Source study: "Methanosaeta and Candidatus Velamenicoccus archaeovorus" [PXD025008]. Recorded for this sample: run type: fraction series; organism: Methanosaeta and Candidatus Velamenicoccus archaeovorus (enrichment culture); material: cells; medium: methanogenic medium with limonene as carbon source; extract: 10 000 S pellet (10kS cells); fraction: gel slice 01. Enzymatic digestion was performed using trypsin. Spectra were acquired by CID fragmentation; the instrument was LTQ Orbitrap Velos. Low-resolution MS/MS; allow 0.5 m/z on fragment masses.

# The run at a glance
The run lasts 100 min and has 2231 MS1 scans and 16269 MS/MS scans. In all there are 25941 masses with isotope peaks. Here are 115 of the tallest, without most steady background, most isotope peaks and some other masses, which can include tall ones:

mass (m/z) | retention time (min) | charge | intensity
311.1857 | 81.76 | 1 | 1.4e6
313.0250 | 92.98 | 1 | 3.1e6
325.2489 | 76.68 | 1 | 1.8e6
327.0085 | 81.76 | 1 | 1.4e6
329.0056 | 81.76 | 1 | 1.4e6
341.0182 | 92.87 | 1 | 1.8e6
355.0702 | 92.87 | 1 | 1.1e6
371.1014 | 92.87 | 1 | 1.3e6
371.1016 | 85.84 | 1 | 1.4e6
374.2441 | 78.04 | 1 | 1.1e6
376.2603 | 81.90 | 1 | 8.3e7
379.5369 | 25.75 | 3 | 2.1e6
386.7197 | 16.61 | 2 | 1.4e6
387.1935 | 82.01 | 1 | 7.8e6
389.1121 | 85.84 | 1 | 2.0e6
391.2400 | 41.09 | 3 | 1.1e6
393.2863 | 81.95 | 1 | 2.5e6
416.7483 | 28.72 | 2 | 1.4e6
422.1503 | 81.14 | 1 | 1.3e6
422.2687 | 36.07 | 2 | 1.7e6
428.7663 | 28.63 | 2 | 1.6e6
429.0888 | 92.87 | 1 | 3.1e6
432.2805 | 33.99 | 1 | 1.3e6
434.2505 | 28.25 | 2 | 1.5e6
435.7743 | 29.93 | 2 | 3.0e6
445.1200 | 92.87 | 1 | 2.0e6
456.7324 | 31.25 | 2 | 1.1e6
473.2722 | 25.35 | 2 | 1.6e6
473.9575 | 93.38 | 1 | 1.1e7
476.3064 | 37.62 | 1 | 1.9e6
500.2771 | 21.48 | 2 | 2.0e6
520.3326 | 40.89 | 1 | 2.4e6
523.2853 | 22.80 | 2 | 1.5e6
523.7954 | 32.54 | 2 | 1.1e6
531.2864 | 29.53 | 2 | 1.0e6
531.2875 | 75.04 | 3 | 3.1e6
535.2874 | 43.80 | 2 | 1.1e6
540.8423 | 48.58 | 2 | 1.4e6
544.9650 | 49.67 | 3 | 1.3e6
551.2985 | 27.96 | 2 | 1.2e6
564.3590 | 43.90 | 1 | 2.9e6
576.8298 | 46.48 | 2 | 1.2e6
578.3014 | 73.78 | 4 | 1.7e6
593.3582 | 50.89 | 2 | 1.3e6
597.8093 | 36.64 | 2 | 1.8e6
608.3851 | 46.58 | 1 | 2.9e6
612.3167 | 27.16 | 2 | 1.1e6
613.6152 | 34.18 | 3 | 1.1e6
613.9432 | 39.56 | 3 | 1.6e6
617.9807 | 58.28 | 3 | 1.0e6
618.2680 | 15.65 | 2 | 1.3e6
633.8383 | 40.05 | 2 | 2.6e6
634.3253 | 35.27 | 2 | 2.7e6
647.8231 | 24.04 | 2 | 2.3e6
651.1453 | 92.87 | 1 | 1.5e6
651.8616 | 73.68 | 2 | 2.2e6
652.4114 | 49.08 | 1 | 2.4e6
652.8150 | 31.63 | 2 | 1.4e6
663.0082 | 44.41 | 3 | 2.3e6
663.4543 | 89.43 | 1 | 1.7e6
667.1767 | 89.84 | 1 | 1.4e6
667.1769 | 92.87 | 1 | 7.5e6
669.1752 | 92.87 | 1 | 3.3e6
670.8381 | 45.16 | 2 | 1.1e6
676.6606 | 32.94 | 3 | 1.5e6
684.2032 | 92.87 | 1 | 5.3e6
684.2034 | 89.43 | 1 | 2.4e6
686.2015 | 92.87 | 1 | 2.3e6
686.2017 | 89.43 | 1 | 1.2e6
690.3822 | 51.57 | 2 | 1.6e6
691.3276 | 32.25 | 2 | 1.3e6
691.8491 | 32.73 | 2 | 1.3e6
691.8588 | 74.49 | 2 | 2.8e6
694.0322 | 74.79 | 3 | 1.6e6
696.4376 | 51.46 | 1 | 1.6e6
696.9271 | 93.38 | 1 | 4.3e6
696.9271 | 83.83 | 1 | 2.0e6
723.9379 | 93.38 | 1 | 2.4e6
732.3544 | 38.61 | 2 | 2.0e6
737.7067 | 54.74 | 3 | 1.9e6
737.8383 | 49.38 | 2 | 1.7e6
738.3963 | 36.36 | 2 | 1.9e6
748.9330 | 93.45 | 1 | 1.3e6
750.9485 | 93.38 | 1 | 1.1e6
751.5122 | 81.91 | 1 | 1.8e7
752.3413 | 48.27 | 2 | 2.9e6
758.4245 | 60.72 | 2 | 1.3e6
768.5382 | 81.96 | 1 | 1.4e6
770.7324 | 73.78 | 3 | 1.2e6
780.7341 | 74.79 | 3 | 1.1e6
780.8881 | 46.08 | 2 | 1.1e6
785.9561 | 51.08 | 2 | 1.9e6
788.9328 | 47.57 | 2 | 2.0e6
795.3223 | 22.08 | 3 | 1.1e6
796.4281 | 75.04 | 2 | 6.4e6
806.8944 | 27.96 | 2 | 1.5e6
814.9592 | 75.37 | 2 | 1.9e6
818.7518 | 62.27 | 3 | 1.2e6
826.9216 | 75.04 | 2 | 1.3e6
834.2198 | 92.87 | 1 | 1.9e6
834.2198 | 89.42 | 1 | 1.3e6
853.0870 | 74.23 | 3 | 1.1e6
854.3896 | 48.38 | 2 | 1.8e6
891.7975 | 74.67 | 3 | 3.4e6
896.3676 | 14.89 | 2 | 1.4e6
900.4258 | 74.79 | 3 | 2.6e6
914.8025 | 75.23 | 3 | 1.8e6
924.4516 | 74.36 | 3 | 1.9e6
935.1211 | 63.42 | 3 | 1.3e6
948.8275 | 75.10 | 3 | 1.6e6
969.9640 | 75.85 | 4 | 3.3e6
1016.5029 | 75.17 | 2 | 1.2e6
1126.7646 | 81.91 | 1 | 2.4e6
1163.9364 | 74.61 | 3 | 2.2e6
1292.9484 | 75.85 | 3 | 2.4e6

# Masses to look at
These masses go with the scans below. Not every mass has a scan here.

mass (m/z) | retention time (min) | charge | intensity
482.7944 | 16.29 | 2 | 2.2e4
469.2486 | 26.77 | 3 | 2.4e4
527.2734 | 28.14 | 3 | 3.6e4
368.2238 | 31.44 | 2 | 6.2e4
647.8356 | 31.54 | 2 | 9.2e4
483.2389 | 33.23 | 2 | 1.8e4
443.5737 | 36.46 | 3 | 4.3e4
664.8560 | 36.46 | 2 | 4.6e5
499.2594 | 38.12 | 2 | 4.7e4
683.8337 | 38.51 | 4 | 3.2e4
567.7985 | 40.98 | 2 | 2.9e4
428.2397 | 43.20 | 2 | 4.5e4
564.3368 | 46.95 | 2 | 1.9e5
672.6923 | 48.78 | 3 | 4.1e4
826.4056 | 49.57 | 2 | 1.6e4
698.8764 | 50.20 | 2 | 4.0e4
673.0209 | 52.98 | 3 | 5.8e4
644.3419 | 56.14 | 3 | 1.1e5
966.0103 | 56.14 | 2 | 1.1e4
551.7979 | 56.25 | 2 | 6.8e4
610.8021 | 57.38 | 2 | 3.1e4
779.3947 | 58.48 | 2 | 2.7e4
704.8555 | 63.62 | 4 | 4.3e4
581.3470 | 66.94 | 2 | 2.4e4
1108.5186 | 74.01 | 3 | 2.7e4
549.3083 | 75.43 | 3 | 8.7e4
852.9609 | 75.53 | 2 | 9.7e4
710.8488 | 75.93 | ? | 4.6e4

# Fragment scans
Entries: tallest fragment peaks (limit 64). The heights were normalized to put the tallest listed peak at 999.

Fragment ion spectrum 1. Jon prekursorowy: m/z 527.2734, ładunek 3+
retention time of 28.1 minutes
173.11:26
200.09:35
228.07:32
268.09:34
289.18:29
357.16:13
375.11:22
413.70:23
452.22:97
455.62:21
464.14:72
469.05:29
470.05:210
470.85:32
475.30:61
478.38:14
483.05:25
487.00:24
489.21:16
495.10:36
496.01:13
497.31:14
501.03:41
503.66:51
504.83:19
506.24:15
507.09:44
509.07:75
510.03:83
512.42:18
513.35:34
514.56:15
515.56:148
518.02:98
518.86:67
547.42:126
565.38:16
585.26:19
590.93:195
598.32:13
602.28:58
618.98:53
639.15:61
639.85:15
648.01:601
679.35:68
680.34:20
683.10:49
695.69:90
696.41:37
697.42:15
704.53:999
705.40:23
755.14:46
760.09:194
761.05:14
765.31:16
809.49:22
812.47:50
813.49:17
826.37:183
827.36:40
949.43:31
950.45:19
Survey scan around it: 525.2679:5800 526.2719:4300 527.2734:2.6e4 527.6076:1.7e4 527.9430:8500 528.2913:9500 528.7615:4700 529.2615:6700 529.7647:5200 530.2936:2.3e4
Putative IDs:
#1 ATINSGAYEQEIKR, 0.99
Assignments:
547.42: y9²⁺
590.93: y10²⁺
648.01: y11²⁺
704.53: y12²⁺
755.14: y13²⁺
173.11: b2
268.09: b3-H2O
470.05: y12³⁺ or b5-NH3
695.69: y12-H2O²⁺ or y12-NH3²⁺

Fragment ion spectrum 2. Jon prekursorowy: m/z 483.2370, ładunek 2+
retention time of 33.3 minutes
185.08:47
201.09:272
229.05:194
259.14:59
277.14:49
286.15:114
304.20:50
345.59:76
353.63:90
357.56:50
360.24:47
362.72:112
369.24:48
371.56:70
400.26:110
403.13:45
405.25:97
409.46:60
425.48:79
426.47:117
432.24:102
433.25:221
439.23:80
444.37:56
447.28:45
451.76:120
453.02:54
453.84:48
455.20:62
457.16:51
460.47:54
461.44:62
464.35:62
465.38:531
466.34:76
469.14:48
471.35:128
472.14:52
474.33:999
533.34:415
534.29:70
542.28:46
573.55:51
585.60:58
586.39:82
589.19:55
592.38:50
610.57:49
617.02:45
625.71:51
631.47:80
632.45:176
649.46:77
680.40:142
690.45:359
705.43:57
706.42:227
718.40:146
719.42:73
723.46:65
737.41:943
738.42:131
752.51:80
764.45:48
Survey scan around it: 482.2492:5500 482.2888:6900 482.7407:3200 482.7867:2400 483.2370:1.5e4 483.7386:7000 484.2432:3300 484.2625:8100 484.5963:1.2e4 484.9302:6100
Putative IDs:
#1 DLGFTQER, 0.99
Assignments:
304.20: y2
432.24: y3
533.34: y4
680.40: y5
737.41: y6
369.24: y6²⁺
229.05: b2
286.15: b3
433.25: b4
534.29: b5
201.09: a2
405.25: a4
474.33: p-H2O²⁺
738.42: y6+i

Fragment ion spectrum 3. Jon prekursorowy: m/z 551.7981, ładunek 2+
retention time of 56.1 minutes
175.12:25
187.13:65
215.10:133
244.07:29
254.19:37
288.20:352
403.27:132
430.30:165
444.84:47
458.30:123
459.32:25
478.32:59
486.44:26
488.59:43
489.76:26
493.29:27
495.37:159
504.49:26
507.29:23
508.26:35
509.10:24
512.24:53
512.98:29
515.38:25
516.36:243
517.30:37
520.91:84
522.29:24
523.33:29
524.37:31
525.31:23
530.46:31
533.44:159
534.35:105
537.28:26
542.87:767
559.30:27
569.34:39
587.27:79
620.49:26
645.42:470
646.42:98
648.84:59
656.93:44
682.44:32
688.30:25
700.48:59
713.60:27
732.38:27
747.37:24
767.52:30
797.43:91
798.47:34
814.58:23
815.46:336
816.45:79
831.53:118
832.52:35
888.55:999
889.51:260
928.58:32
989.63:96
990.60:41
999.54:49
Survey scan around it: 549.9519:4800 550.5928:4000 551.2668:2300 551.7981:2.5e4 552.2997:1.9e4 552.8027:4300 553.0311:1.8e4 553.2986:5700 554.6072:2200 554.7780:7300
Putative IDs:
#1 LTGWELDIR, 0.99
Assignments:
175.12: y1
288.20: y2
403.27: y3
516.36: y4
645.42: y5
831.53: y6
888.55: y7
444.84: y7²⁺
989.63: y8
495.37: y8²⁺
215.10: b2
458.30: b4
587.27: b5
700.48: b6
815.46: b7
928.58: b8
254.19: b3-H2O
569.34: b5-H2O
682.44: b6-H2O
797.43: b7-H2O
187.13: a2
430.30: a4
559.30: a5
542.87: p-H2O²⁺
459.32: b4+i
517.30: y4+i
646.42: y5+i
798.47: b7-H2O+i
816.45: b7+i
832.52: y6+i
889.51: y7+i
990.60: y8+i

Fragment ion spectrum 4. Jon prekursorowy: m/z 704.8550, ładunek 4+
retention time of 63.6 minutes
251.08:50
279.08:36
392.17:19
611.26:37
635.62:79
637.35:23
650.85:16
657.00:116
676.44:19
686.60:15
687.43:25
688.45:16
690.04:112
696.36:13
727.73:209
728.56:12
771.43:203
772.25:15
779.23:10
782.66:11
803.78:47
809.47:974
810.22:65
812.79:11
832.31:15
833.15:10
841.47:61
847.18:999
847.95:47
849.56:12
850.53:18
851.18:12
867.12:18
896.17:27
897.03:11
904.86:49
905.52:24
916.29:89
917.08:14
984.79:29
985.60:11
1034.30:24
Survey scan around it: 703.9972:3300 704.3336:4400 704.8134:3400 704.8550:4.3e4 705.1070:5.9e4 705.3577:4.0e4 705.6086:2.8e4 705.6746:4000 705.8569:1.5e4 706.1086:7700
Putative IDs:
#1 DYINMIVHPAVTDEGTLIENRYPR, 0.90
Assignments:
916.29: y16²⁺
611.26: y16³⁺
984.79: y17²⁺
657.00: y17³⁺
1034.30: y18²⁺
690.04: y18³⁺
727.73: y19³⁺
771.43: y20³⁺
809.47: y21³⁺
847.18: y22³⁺
279.08: b2
637.35: b5
687.43: y5-H2O
251.08: a2

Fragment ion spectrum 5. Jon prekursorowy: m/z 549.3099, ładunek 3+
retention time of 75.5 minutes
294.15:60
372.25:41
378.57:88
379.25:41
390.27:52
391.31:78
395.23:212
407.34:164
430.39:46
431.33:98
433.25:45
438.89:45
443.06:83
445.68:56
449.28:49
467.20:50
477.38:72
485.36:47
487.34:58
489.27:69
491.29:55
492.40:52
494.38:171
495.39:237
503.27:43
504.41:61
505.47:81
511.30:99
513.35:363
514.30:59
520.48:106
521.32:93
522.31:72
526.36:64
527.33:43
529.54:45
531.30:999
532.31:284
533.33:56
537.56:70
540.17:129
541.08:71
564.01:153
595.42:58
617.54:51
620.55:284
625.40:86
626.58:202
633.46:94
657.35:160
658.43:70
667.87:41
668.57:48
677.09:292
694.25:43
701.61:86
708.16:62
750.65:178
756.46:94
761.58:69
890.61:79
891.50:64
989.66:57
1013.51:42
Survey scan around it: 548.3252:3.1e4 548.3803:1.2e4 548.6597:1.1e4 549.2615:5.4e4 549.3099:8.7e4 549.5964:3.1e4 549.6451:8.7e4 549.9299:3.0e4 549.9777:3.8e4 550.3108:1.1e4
Putative IDs:
#1 QSAQEIVEQLLLFK, 0.99
Assignments:
294.15: y2
407.34: y3
520.48: y4
633.46: y5
761.58: y6
890.61: y7
989.66: y8
495.39: y8²⁺
657.35: b6
756.46: b7
1013.51: b9
564.01: b10²⁺
620.55: b11²⁺
677.09: b12²⁺
390.27: y3-NH3
526.36: b5-H2O
750.65: b13²⁺ or y13-H2O²⁺
658.43: b6+i

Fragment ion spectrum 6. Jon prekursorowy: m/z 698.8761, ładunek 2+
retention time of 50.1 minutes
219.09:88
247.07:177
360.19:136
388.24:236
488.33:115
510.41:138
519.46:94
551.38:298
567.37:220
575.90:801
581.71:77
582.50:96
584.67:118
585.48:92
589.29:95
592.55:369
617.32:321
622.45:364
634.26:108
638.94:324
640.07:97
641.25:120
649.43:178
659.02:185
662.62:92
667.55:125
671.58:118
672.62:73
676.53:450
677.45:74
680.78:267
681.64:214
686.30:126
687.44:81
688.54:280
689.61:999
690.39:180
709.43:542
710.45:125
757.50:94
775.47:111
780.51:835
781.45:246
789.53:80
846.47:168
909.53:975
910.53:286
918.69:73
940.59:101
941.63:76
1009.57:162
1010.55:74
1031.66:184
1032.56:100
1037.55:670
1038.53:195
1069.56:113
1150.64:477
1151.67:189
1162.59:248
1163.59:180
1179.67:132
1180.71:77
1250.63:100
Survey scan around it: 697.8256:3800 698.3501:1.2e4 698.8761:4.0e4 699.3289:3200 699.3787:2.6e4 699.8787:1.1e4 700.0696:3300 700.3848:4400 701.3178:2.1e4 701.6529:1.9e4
Putative IDs:
#1 VFLQEASAYGLAK, 0.99
Assignments:
388.24: y4
551.38: y5
622.45: y6
709.43: y7
780.51: y8
909.53: y9
1037.55: y10
519.46: y10²⁺
1150.64: y11
575.90: y11²⁺
649.43: y12²⁺
247.07: b2
360.19: b3
488.33: b4
617.32: b5
688.54: b6
775.47: b7
846.47: b8
1009.57: b9
1179.67: b11
1250.63: b12
757.50: b7-H2O
1162.59: b11-NH3
589.29: a5
689.61: p-H2O²⁺
710.45: y7+i
781.45: y8+i
910.53: y9+i
1010.55: b9+i
1038.53: y10+i
1151.67: y11+i
1163.59: b11-NH3+i
1180.71: b11+i

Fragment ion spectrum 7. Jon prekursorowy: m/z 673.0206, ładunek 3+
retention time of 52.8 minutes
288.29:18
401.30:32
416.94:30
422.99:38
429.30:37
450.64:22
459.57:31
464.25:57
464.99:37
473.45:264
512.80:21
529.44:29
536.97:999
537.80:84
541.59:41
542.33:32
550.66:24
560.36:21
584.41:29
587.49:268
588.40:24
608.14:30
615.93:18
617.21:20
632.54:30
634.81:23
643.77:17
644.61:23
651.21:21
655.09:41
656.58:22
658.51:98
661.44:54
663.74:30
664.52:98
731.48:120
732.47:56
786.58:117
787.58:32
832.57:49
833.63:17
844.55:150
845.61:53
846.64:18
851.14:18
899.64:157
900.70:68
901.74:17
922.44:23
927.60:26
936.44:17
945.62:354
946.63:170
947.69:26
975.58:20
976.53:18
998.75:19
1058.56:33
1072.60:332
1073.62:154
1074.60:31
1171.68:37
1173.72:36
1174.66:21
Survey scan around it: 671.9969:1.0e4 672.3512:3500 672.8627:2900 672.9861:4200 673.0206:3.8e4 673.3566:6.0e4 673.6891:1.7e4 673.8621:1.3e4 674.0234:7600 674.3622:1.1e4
Putative IDs:
#1 IRGGFTVITPN[+0.9840]GGENWVAK, 0.90
Assignments:
975.58: y9
1072.60: y10
536.97: y10²⁺
1173.72: y11
587.49: y11²⁺
632.54: b6
731.48: b7
844.55: b8
945.62: b9
473.45: b9²⁺
608.14: b12²⁺
786.58: y7-NH3
732.47: b7+i
787.58: y7-NH3+i
845.61: b8+i
946.63: b9+i
1073.62: y10+i
1174.66: y11+i

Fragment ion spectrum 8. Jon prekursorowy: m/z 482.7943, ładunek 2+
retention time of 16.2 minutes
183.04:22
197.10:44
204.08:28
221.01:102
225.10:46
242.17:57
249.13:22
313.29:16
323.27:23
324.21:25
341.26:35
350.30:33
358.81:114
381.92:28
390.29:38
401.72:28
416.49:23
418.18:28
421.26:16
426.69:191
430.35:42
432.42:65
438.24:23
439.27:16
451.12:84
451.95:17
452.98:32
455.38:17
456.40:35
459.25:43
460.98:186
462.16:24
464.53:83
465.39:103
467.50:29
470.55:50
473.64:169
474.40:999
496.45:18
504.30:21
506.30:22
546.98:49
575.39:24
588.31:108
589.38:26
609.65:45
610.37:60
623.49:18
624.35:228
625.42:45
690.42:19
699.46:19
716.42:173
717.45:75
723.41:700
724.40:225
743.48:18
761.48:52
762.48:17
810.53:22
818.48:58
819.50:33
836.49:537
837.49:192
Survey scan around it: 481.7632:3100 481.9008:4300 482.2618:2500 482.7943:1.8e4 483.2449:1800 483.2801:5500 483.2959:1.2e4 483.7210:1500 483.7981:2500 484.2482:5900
Putative IDs:
#1 KIVYASVGK, 0.99
Assignments:
204.08: y2
390.29: y4
624.35: y6
723.41: y7
836.49: y8
242.17: b2
341.26: b3
504.30: b4
575.39: b5
761.48: b7
225.10: b2-NH3
323.27: b3-H2O
324.21: b3-NH3
743.48: b7-H2O
313.29: a3
473.64: p-H2O²⁺
625.42: y6+i
724.40: y7+i
762.48: b7+i
837.49: y8+i

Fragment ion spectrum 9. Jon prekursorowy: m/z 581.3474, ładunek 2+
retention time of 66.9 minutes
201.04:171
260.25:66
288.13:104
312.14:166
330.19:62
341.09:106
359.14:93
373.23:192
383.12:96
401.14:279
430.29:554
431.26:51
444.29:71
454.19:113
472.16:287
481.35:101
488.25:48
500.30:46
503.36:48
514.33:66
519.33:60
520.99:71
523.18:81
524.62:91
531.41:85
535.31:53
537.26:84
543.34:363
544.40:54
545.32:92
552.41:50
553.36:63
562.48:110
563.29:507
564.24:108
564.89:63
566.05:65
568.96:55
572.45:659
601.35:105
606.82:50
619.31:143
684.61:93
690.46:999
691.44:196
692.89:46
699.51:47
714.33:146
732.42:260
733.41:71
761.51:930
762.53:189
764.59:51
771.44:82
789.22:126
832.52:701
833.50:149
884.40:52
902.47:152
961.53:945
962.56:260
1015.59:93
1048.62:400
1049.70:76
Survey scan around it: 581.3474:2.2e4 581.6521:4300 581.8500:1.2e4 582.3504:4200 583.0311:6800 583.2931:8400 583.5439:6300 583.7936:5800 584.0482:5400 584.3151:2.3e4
Putative IDs:
#1 ISEAAFLGLLK, 0.99
Assignments:
260.25: y2
373.23: y3
430.29: y4
543.34: y5
690.46: y6
761.51: y7
832.52: y8
961.53: y9
481.35: y9²⁺
1048.62: y10
201.04: b2
330.19: b3
401.14: b4
472.16: b5
619.31: b6
732.42: b7
902.47: b9
1015.59: b10
312.14: b3-H2O
383.12: b4-H2O
454.19: b5-H2O
601.35: b6-H2O
714.33: b7-H2O
771.44: b8-H2O
884.40: b9-H2O
444.29: a5
572.45: p-H2O²⁺
431.26: y4+i
544.40: y5+i
691.44: y6+i
733.41: b7+i
762.53: y7+i
833.50: y8+i
962.56: y9+i
1049.70: y10+i

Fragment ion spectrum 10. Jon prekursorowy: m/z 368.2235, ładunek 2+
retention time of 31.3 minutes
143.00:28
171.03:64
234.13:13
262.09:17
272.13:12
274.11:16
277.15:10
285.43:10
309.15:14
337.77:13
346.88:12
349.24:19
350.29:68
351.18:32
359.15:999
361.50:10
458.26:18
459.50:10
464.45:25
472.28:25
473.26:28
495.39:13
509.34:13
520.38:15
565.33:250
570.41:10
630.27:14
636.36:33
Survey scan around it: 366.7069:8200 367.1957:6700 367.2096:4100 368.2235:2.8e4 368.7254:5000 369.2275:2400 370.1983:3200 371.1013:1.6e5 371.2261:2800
Putative IDs:
#1 VATIFGK, 0.65
#2 another sequence or form, 0.35
Assignments:
351.18: y3
464.45: y4
565.33: y5
636.36: y6
171.03: b2
143.00: a2
359.15: p-H2O²⁺

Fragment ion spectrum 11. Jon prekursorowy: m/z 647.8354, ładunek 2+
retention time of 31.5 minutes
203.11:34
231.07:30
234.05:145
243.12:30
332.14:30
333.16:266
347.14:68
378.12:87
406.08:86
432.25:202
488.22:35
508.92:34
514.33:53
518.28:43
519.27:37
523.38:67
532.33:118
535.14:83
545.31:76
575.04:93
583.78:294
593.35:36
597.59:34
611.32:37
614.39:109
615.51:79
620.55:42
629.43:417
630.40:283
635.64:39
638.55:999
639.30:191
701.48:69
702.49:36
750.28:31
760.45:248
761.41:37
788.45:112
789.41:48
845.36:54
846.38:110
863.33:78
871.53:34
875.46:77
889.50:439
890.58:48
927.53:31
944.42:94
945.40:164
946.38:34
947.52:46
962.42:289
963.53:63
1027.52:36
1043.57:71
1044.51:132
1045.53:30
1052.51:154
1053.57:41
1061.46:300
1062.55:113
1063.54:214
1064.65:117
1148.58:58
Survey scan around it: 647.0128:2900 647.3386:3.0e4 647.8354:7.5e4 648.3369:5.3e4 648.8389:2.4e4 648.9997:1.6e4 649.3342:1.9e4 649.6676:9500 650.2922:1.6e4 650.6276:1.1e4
Putative IDs:
#1 GANYENTLVVSK, 0.99
Assignments:
234.05: y2
333.16: y3
432.25: y4
545.31: y5
760.45: y7
889.50: y8
1052.51: y9
583.78: y10²⁺
243.12: b3
406.08: b4
535.14: b5
750.28: b7
863.33: b8
962.42: b9
1061.46: b10
629.43: y6-NH3
871.53: y8-H2O
845.36: b8-H2O
846.38: b8-NH3
944.42: b9-H2O
945.40: b9-NH3
1043.57: b10-H2O
1044.51: b10-NH3
378.12: a4
638.55: p-H2O²⁺
761.41: y7+i
890.58: y8+i
946.38: b9-NH3+i
963.53: b9+i
1045.53: b10-NH3+i
1053.57: y9+i
1062.55: b10+i

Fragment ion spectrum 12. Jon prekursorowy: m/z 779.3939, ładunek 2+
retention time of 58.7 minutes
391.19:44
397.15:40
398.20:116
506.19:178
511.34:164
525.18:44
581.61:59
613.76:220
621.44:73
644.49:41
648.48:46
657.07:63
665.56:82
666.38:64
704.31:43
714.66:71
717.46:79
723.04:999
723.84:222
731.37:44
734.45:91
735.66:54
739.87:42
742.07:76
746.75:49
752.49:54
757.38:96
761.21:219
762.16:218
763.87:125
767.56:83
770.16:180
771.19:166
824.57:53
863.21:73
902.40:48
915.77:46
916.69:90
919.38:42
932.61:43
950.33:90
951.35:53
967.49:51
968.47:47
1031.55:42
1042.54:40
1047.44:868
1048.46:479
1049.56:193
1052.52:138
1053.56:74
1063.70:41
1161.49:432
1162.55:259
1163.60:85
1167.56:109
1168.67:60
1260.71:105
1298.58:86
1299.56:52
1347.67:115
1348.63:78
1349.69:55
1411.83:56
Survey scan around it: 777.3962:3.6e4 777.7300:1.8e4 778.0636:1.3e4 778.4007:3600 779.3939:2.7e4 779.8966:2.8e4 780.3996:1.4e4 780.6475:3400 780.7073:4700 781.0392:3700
Putative IDs:
#1 IPSVNPSEIDDMIK, 0.99
Assignments:
391.19: y3
506.19: y4
621.44: y5
734.45: y6
950.33: y8
1047.44: y9
1161.49: y10
1260.71: y11
1347.67: y12
723.04: y13²⁺
397.15: b4
511.34: b5
824.57: b8
1052.52: b10
1167.56: b11
1298.58: b12
1411.83: b13
717.46: y6-NH3
665.56: y12-H2O²⁺
919.38: b9-H2O
770.16: p-H2O²⁺
951.35: y8+i
1048.46: y9+i
1053.56: b10+i
1162.55: y10+i
1168.67: b11+i
1299.56: b12+i
1348.63: y12+i

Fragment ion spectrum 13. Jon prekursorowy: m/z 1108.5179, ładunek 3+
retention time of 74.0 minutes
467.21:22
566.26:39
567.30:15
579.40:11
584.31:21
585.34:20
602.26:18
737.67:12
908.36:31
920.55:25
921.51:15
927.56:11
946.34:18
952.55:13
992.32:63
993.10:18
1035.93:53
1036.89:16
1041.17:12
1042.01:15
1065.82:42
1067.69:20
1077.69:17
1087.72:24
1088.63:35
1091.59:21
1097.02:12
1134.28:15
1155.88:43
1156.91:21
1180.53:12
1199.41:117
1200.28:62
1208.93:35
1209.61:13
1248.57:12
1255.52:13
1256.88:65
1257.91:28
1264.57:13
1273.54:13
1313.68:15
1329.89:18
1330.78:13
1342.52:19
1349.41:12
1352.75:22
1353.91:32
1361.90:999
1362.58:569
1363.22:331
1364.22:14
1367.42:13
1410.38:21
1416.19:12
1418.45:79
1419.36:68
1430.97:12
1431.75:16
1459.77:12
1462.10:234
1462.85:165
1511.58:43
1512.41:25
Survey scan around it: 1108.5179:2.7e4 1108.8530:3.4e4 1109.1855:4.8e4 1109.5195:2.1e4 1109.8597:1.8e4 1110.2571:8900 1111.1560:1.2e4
Putative IDs:
#1 SNTVSLPLDSPSWVTDEEWM[+15.9949]IPEDEFRK, 0.90
Assignments:
920.55: y7
1155.88: y18²⁺
1199.41: y19²⁺
1256.88: y20²⁺
1361.90: y22²⁺
908.36: y22³⁺
1418.45: y23²⁺
1462.10: y24²⁺
1352.75: y22-H2O²⁺
584.31: b6-H2O
921.51: y7+i

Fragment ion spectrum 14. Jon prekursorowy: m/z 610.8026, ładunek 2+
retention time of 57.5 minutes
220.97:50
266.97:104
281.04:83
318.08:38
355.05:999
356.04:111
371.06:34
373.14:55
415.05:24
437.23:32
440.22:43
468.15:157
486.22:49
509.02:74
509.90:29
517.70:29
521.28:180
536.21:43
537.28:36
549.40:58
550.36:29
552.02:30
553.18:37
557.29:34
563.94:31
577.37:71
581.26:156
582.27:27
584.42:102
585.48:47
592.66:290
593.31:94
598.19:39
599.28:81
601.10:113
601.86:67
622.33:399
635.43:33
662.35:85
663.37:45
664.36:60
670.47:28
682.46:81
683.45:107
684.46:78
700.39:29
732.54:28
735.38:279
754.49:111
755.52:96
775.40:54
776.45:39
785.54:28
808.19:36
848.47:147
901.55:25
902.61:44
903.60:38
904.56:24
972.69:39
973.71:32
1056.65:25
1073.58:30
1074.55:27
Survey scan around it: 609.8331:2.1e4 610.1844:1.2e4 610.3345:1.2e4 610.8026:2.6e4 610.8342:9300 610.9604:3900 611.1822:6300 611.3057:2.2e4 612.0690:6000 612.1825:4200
Putative IDs:
#1 EGWLLTGDMAK, 0.99
Assignments:
521.28: y5
622.33: y6
735.38: y7
848.47: y8
373.14: b3
486.22: b4
599.28: b5
700.39: b6
1073.58: y10-H2O
355.05: b3-H2O
468.15: b4-H2O
581.26: b5-H2O
682.46: b6-H2O
356.04: b3-H2O+i
582.27: b5-H2O+i

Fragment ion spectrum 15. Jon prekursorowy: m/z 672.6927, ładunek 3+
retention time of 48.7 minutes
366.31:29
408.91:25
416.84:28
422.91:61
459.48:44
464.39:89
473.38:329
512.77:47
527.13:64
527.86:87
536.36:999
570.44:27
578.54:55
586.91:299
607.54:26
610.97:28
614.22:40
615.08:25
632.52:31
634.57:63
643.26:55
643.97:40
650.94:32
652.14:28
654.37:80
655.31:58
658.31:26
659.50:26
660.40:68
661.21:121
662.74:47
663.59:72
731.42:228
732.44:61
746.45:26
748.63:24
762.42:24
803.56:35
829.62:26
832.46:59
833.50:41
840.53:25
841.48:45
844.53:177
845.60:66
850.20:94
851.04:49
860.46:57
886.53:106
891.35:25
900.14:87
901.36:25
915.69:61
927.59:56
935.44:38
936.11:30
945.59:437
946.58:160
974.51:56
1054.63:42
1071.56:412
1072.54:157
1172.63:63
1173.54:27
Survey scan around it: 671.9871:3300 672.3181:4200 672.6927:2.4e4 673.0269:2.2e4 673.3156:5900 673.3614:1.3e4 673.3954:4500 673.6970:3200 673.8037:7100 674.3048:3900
Against scan 7, the neutral mass is about 0.98 Da lighter. Recurring here: scan 7's b6, b7, b8, b9 and b9²⁺.
Putative IDs:
#1 IRGGFTVITPNGGENWVAK, 0.99
Assignments:
746.45: y6
803.56: y7
860.46: y8
974.51: y9
1071.56: y10
536.36: y10²⁺
1172.63: y11
586.91: y11²⁺
632.52: b6
731.42: b7
844.53: b8
945.59: b9
473.38: b9²⁺
607.54: b12²⁺
850.20: b16²⁺
900.14: b17²⁺
464.39: b9-H2O²⁺
732.44: b7+i
946.58: b9+i
1072.54: y10+i
1173.54: y11+i

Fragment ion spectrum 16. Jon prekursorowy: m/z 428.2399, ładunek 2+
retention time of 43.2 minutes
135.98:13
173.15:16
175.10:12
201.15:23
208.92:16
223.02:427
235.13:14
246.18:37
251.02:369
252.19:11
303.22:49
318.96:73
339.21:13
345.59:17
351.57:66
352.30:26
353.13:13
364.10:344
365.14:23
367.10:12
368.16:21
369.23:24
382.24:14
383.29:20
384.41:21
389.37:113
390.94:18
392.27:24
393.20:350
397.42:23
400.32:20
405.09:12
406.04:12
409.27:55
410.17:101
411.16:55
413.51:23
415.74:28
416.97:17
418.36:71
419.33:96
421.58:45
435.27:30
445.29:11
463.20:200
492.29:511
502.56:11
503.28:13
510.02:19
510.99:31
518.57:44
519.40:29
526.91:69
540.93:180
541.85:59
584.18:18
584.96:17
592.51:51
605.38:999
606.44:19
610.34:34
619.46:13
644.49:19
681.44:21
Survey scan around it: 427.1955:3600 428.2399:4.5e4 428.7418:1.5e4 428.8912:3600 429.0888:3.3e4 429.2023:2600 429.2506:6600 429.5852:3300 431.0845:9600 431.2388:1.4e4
Putative IDs:
#1 SYLVFAR, 0.99
Assignments:
246.18: y2
393.20: y3
492.29: y4
605.38: y5
303.22: y5²⁺
251.02: b2
364.10: b3
463.20: b4
610.34: b5
681.44: b6
223.02: a2
435.27: a4
419.33: p-H2O²⁺
365.14: b3+i
606.44: y5+i

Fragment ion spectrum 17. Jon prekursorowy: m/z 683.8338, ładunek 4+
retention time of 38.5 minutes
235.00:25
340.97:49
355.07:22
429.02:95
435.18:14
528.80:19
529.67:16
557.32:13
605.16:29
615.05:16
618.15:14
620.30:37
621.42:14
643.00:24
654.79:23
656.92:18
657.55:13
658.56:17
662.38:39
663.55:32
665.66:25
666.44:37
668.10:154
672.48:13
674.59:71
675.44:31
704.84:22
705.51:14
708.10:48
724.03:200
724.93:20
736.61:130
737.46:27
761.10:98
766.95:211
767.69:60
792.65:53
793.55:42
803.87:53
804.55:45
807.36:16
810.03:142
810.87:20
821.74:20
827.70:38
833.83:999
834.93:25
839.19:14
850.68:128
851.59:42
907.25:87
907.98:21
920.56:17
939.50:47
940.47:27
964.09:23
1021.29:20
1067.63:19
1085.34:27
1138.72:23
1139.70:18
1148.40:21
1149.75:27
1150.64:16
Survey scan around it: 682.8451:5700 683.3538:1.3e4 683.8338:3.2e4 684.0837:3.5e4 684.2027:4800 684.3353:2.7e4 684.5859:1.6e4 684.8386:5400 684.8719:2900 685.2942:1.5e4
Putative IDs:
#1 SM[+15.9949]AEEGADIIDIGGESSRPGSRPVSAK, 0.99
Assignments:
708.10: y14²⁺
736.61: y15²⁺
850.68: y17²⁺
907.25: y18²⁺
1021.29: y20²⁺
1085.34: y22²⁺
724.03: y22³⁺
1149.75: y23²⁺
766.95: y23³⁺
833.83: y25³⁺
235.00: b2
1148.40: b11
761.10: y23-H2O³⁺ or y23-NH3³⁺
810.03: y24³⁺ or b24³⁺

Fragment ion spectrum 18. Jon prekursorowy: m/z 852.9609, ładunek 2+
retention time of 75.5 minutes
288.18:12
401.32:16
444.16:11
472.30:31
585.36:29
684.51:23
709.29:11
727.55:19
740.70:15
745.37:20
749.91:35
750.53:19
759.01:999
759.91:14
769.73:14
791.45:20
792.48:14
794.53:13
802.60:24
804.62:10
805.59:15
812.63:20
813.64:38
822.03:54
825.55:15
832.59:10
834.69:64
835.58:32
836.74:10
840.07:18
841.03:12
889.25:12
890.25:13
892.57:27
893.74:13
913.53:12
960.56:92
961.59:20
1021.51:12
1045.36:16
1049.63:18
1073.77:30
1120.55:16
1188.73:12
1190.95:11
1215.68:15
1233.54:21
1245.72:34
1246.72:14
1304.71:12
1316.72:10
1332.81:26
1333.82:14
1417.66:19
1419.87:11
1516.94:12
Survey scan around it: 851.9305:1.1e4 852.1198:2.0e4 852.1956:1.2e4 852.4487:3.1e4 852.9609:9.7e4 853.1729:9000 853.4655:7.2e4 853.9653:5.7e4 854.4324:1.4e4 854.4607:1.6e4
Putative IDs:
#1 TSPSSGDIFEVLAILR, 0.99
Assignments:
472.30: y4
585.36: y5
684.51: y6
813.64: y7
960.56: y8
1073.77: y9
1245.72: y11
1332.81: y12
759.01: y14²⁺
802.60: y15²⁺
745.37: b8
892.57: b9
1233.54: b12
749.91: y14-H2O²⁺
893.74: b9+i
961.59: y8+i
1246.72: y11+i
1333.82: y12+i

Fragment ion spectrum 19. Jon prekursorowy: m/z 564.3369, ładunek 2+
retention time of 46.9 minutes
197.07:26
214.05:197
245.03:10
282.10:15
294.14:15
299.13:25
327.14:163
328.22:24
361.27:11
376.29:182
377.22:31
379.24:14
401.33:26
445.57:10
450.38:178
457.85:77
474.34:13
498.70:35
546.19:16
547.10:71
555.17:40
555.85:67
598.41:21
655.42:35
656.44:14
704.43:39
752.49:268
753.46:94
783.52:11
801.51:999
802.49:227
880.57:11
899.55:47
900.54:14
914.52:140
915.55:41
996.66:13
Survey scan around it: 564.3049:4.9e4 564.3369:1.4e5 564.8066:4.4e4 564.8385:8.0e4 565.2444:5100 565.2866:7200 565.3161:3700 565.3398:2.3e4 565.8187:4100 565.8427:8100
Putative IDs:
#1 VNIPTEILTK, 0.99
Assignments:
361.27: y3
474.34: y4
704.43: y6
801.51: y7
401.33: y7²⁺
914.52: y8
457.85: y8²⁺
214.05: b2
327.14: b3
880.57: b8
197.07: b2-NH3
299.13: a3
802.49: y7+i
915.55: y8+i

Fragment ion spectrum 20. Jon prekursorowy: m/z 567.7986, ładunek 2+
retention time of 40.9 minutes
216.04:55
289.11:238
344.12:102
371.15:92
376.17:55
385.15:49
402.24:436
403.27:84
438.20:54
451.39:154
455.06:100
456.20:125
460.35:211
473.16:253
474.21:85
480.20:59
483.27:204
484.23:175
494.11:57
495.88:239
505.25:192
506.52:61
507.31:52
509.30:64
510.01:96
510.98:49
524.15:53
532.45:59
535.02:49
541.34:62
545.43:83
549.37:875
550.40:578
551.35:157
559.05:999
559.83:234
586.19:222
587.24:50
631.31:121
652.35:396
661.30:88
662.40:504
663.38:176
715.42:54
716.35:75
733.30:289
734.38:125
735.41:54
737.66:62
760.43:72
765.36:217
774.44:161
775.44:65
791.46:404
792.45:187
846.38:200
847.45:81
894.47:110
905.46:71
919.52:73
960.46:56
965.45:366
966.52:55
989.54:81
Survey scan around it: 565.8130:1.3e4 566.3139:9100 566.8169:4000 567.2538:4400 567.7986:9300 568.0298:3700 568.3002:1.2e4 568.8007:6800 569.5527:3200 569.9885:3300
Putative IDs:
#1 SGAQELFLNR, 0.99
Assignments:
289.11: y2
402.24: y3
549.37: y4
662.40: y5
791.46: y6
919.52: y7
460.35: y7²⁺
495.88: y8²⁺
216.04: b3
344.12: b4
473.16: b5
586.19: b6
733.30: b7
846.38: b8
960.46: b9
385.15: y3-NH3
455.06: b5-H2O
456.20: b5-NH3
715.42: b7-H2O
716.35: b7-NH3
559.05: p-H2O²⁺
403.27: y3+i
474.21: b5+i
587.24: b6+i
663.38: y5+i
734.38: b7+i
792.45: y6+i
847.45: b8+i

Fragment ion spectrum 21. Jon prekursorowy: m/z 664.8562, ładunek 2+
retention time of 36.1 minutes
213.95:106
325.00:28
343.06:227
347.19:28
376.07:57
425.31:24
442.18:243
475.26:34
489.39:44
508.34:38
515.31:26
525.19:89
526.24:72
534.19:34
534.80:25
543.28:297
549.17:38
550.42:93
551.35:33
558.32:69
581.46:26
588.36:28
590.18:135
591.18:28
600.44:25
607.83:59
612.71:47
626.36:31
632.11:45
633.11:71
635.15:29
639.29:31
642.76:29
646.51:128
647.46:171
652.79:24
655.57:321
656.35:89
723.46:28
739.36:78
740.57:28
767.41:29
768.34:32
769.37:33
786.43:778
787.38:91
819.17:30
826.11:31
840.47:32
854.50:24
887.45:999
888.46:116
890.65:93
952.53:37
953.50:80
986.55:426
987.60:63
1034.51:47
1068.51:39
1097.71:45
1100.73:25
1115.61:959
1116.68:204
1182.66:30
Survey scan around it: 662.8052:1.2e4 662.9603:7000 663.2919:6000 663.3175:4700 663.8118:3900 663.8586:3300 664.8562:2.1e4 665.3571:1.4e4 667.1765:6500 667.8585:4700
Putative IDs:
#1 NVEVTPVTLDNK, 0.99
Assignments:
376.07: y3
590.18: y5
786.43: y7
887.45: y8
986.55: y9
1115.61: y10
558.32: y10²⁺
607.83: y11²⁺
213.95: b2
343.06: b3
442.18: b4
543.28: b5
739.36: b7
840.47: b8
953.50: b9
1068.51: b10
1182.66: b11
768.34: y7-H2O
769.37: y7-NH3
425.31: b4-NH3
525.19: b5-H2O
515.31: a5
655.57: p-H2O²⁺
591.18: y5+i
787.38: y7+i
888.46: y8+i
987.60: y9+i
1116.68: y10+i

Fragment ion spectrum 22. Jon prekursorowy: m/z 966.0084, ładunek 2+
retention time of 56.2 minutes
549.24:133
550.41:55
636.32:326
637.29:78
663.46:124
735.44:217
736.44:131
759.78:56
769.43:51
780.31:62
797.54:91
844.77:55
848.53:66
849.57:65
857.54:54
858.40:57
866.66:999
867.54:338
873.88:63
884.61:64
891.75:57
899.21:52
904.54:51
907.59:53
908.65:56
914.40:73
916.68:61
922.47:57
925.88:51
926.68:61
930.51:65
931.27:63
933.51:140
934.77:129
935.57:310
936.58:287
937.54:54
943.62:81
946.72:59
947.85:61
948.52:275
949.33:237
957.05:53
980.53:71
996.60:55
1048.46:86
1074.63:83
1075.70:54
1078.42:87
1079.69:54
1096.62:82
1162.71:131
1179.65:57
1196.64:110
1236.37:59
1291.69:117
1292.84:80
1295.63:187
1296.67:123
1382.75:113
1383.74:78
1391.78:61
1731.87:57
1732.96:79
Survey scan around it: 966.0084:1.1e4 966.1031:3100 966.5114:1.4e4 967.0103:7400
Putative IDs:
#1 AKPEDVENLSIVSPFTGK, 0.99
Assignments:
549.24: y5
636.32: y6
735.44: y7
848.53: y8
935.57: y9
1048.46: y10
1162.71: y11
1291.69: y12
1731.87: y16
866.66: y16²⁺
930.51: y17²⁺
769.43: b7
996.60: b9
1196.64: b11
1295.63: b12
1382.75: b13
1179.65: b11-NH3
957.05: p-H2O²⁺
550.41: y5+i
637.29: y6+i
736.44: y7+i
1292.84: y12+i
1296.67: b12+i
1383.74: b13+i

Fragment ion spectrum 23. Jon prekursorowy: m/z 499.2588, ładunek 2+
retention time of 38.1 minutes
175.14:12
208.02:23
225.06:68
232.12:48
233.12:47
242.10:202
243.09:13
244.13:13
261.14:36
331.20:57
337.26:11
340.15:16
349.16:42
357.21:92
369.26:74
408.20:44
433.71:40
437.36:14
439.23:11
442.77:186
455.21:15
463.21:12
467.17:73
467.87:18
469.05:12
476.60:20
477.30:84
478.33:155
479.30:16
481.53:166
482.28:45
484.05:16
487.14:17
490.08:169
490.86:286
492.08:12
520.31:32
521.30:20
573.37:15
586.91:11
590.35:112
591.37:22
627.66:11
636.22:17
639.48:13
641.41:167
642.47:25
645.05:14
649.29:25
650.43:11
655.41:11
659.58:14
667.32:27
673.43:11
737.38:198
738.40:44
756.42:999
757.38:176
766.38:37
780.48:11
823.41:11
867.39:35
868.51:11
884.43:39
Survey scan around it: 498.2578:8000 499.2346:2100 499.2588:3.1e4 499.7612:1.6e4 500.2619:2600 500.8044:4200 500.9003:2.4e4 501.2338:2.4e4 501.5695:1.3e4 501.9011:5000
Putative IDs:
#1 LQDYFVGR, 0.99
Assignments:
232.12: y2
331.20: y3
478.33: y4
641.41: y5
756.42: y6
884.43: y7
442.77: y7²⁺
242.10: b2
357.21: b3
520.31: b4
667.32: b5
766.38: b6
867.39: y7-NH3
225.06: b2-NH3
649.29: b5-H2O
490.08: p-H2O²⁺
479.30: y4+i
642.47: y5+i
650.43: b5-H2O+i
757.38: y6+i
868.51: y7-NH3+i

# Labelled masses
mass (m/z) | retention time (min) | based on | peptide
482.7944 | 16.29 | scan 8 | KIVYASVGK
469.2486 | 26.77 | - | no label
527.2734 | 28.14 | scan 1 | ATINSGAYEQEIKR
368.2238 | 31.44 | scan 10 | VATIFGK (uncertain)
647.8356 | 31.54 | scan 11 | GANYENTLVVSK
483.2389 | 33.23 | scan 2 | DLGFTQER
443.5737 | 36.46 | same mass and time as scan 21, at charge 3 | NVEVTPVTLDNK
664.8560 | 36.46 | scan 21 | NVEVTPVTLDNK
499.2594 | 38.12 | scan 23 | LQDYFVGR
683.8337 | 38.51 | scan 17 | SM[+15.9949]AEEGADIIDIGGESSRPGSRPVSAK
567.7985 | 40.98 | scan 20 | SGAQELFLNR
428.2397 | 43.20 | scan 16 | SYLVFAR
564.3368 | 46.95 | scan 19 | VNIPTEILTK
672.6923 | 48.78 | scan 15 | IRGGFTVITPNGGENWVAK
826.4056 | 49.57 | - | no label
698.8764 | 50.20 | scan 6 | VFLQEASAYGLAK
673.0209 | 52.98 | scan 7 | IRGGFTVITPN[+0.9840]GGENWVAK
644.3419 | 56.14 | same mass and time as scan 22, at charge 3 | AKPEDVENLSIVSPFTGK
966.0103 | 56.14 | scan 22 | AKPEDVENLSIVSPFTGK
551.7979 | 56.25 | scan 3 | LTGWELDIR
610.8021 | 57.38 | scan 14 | EGWLLTGDMAK
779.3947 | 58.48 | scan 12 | IPSVNPSEIDDMIK
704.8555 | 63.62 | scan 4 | DYINMIVHPAVTDEGTLIENRYPR
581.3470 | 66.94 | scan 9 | ISEAAFLGLLK
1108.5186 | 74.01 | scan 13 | SNTVSLPLDSPSWVTDEEWM[+15.9949]IPEDEFRK
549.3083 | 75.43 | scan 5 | QSAQEIVEQLLLFK
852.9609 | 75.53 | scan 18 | TSPSSGDIFEVLAILR
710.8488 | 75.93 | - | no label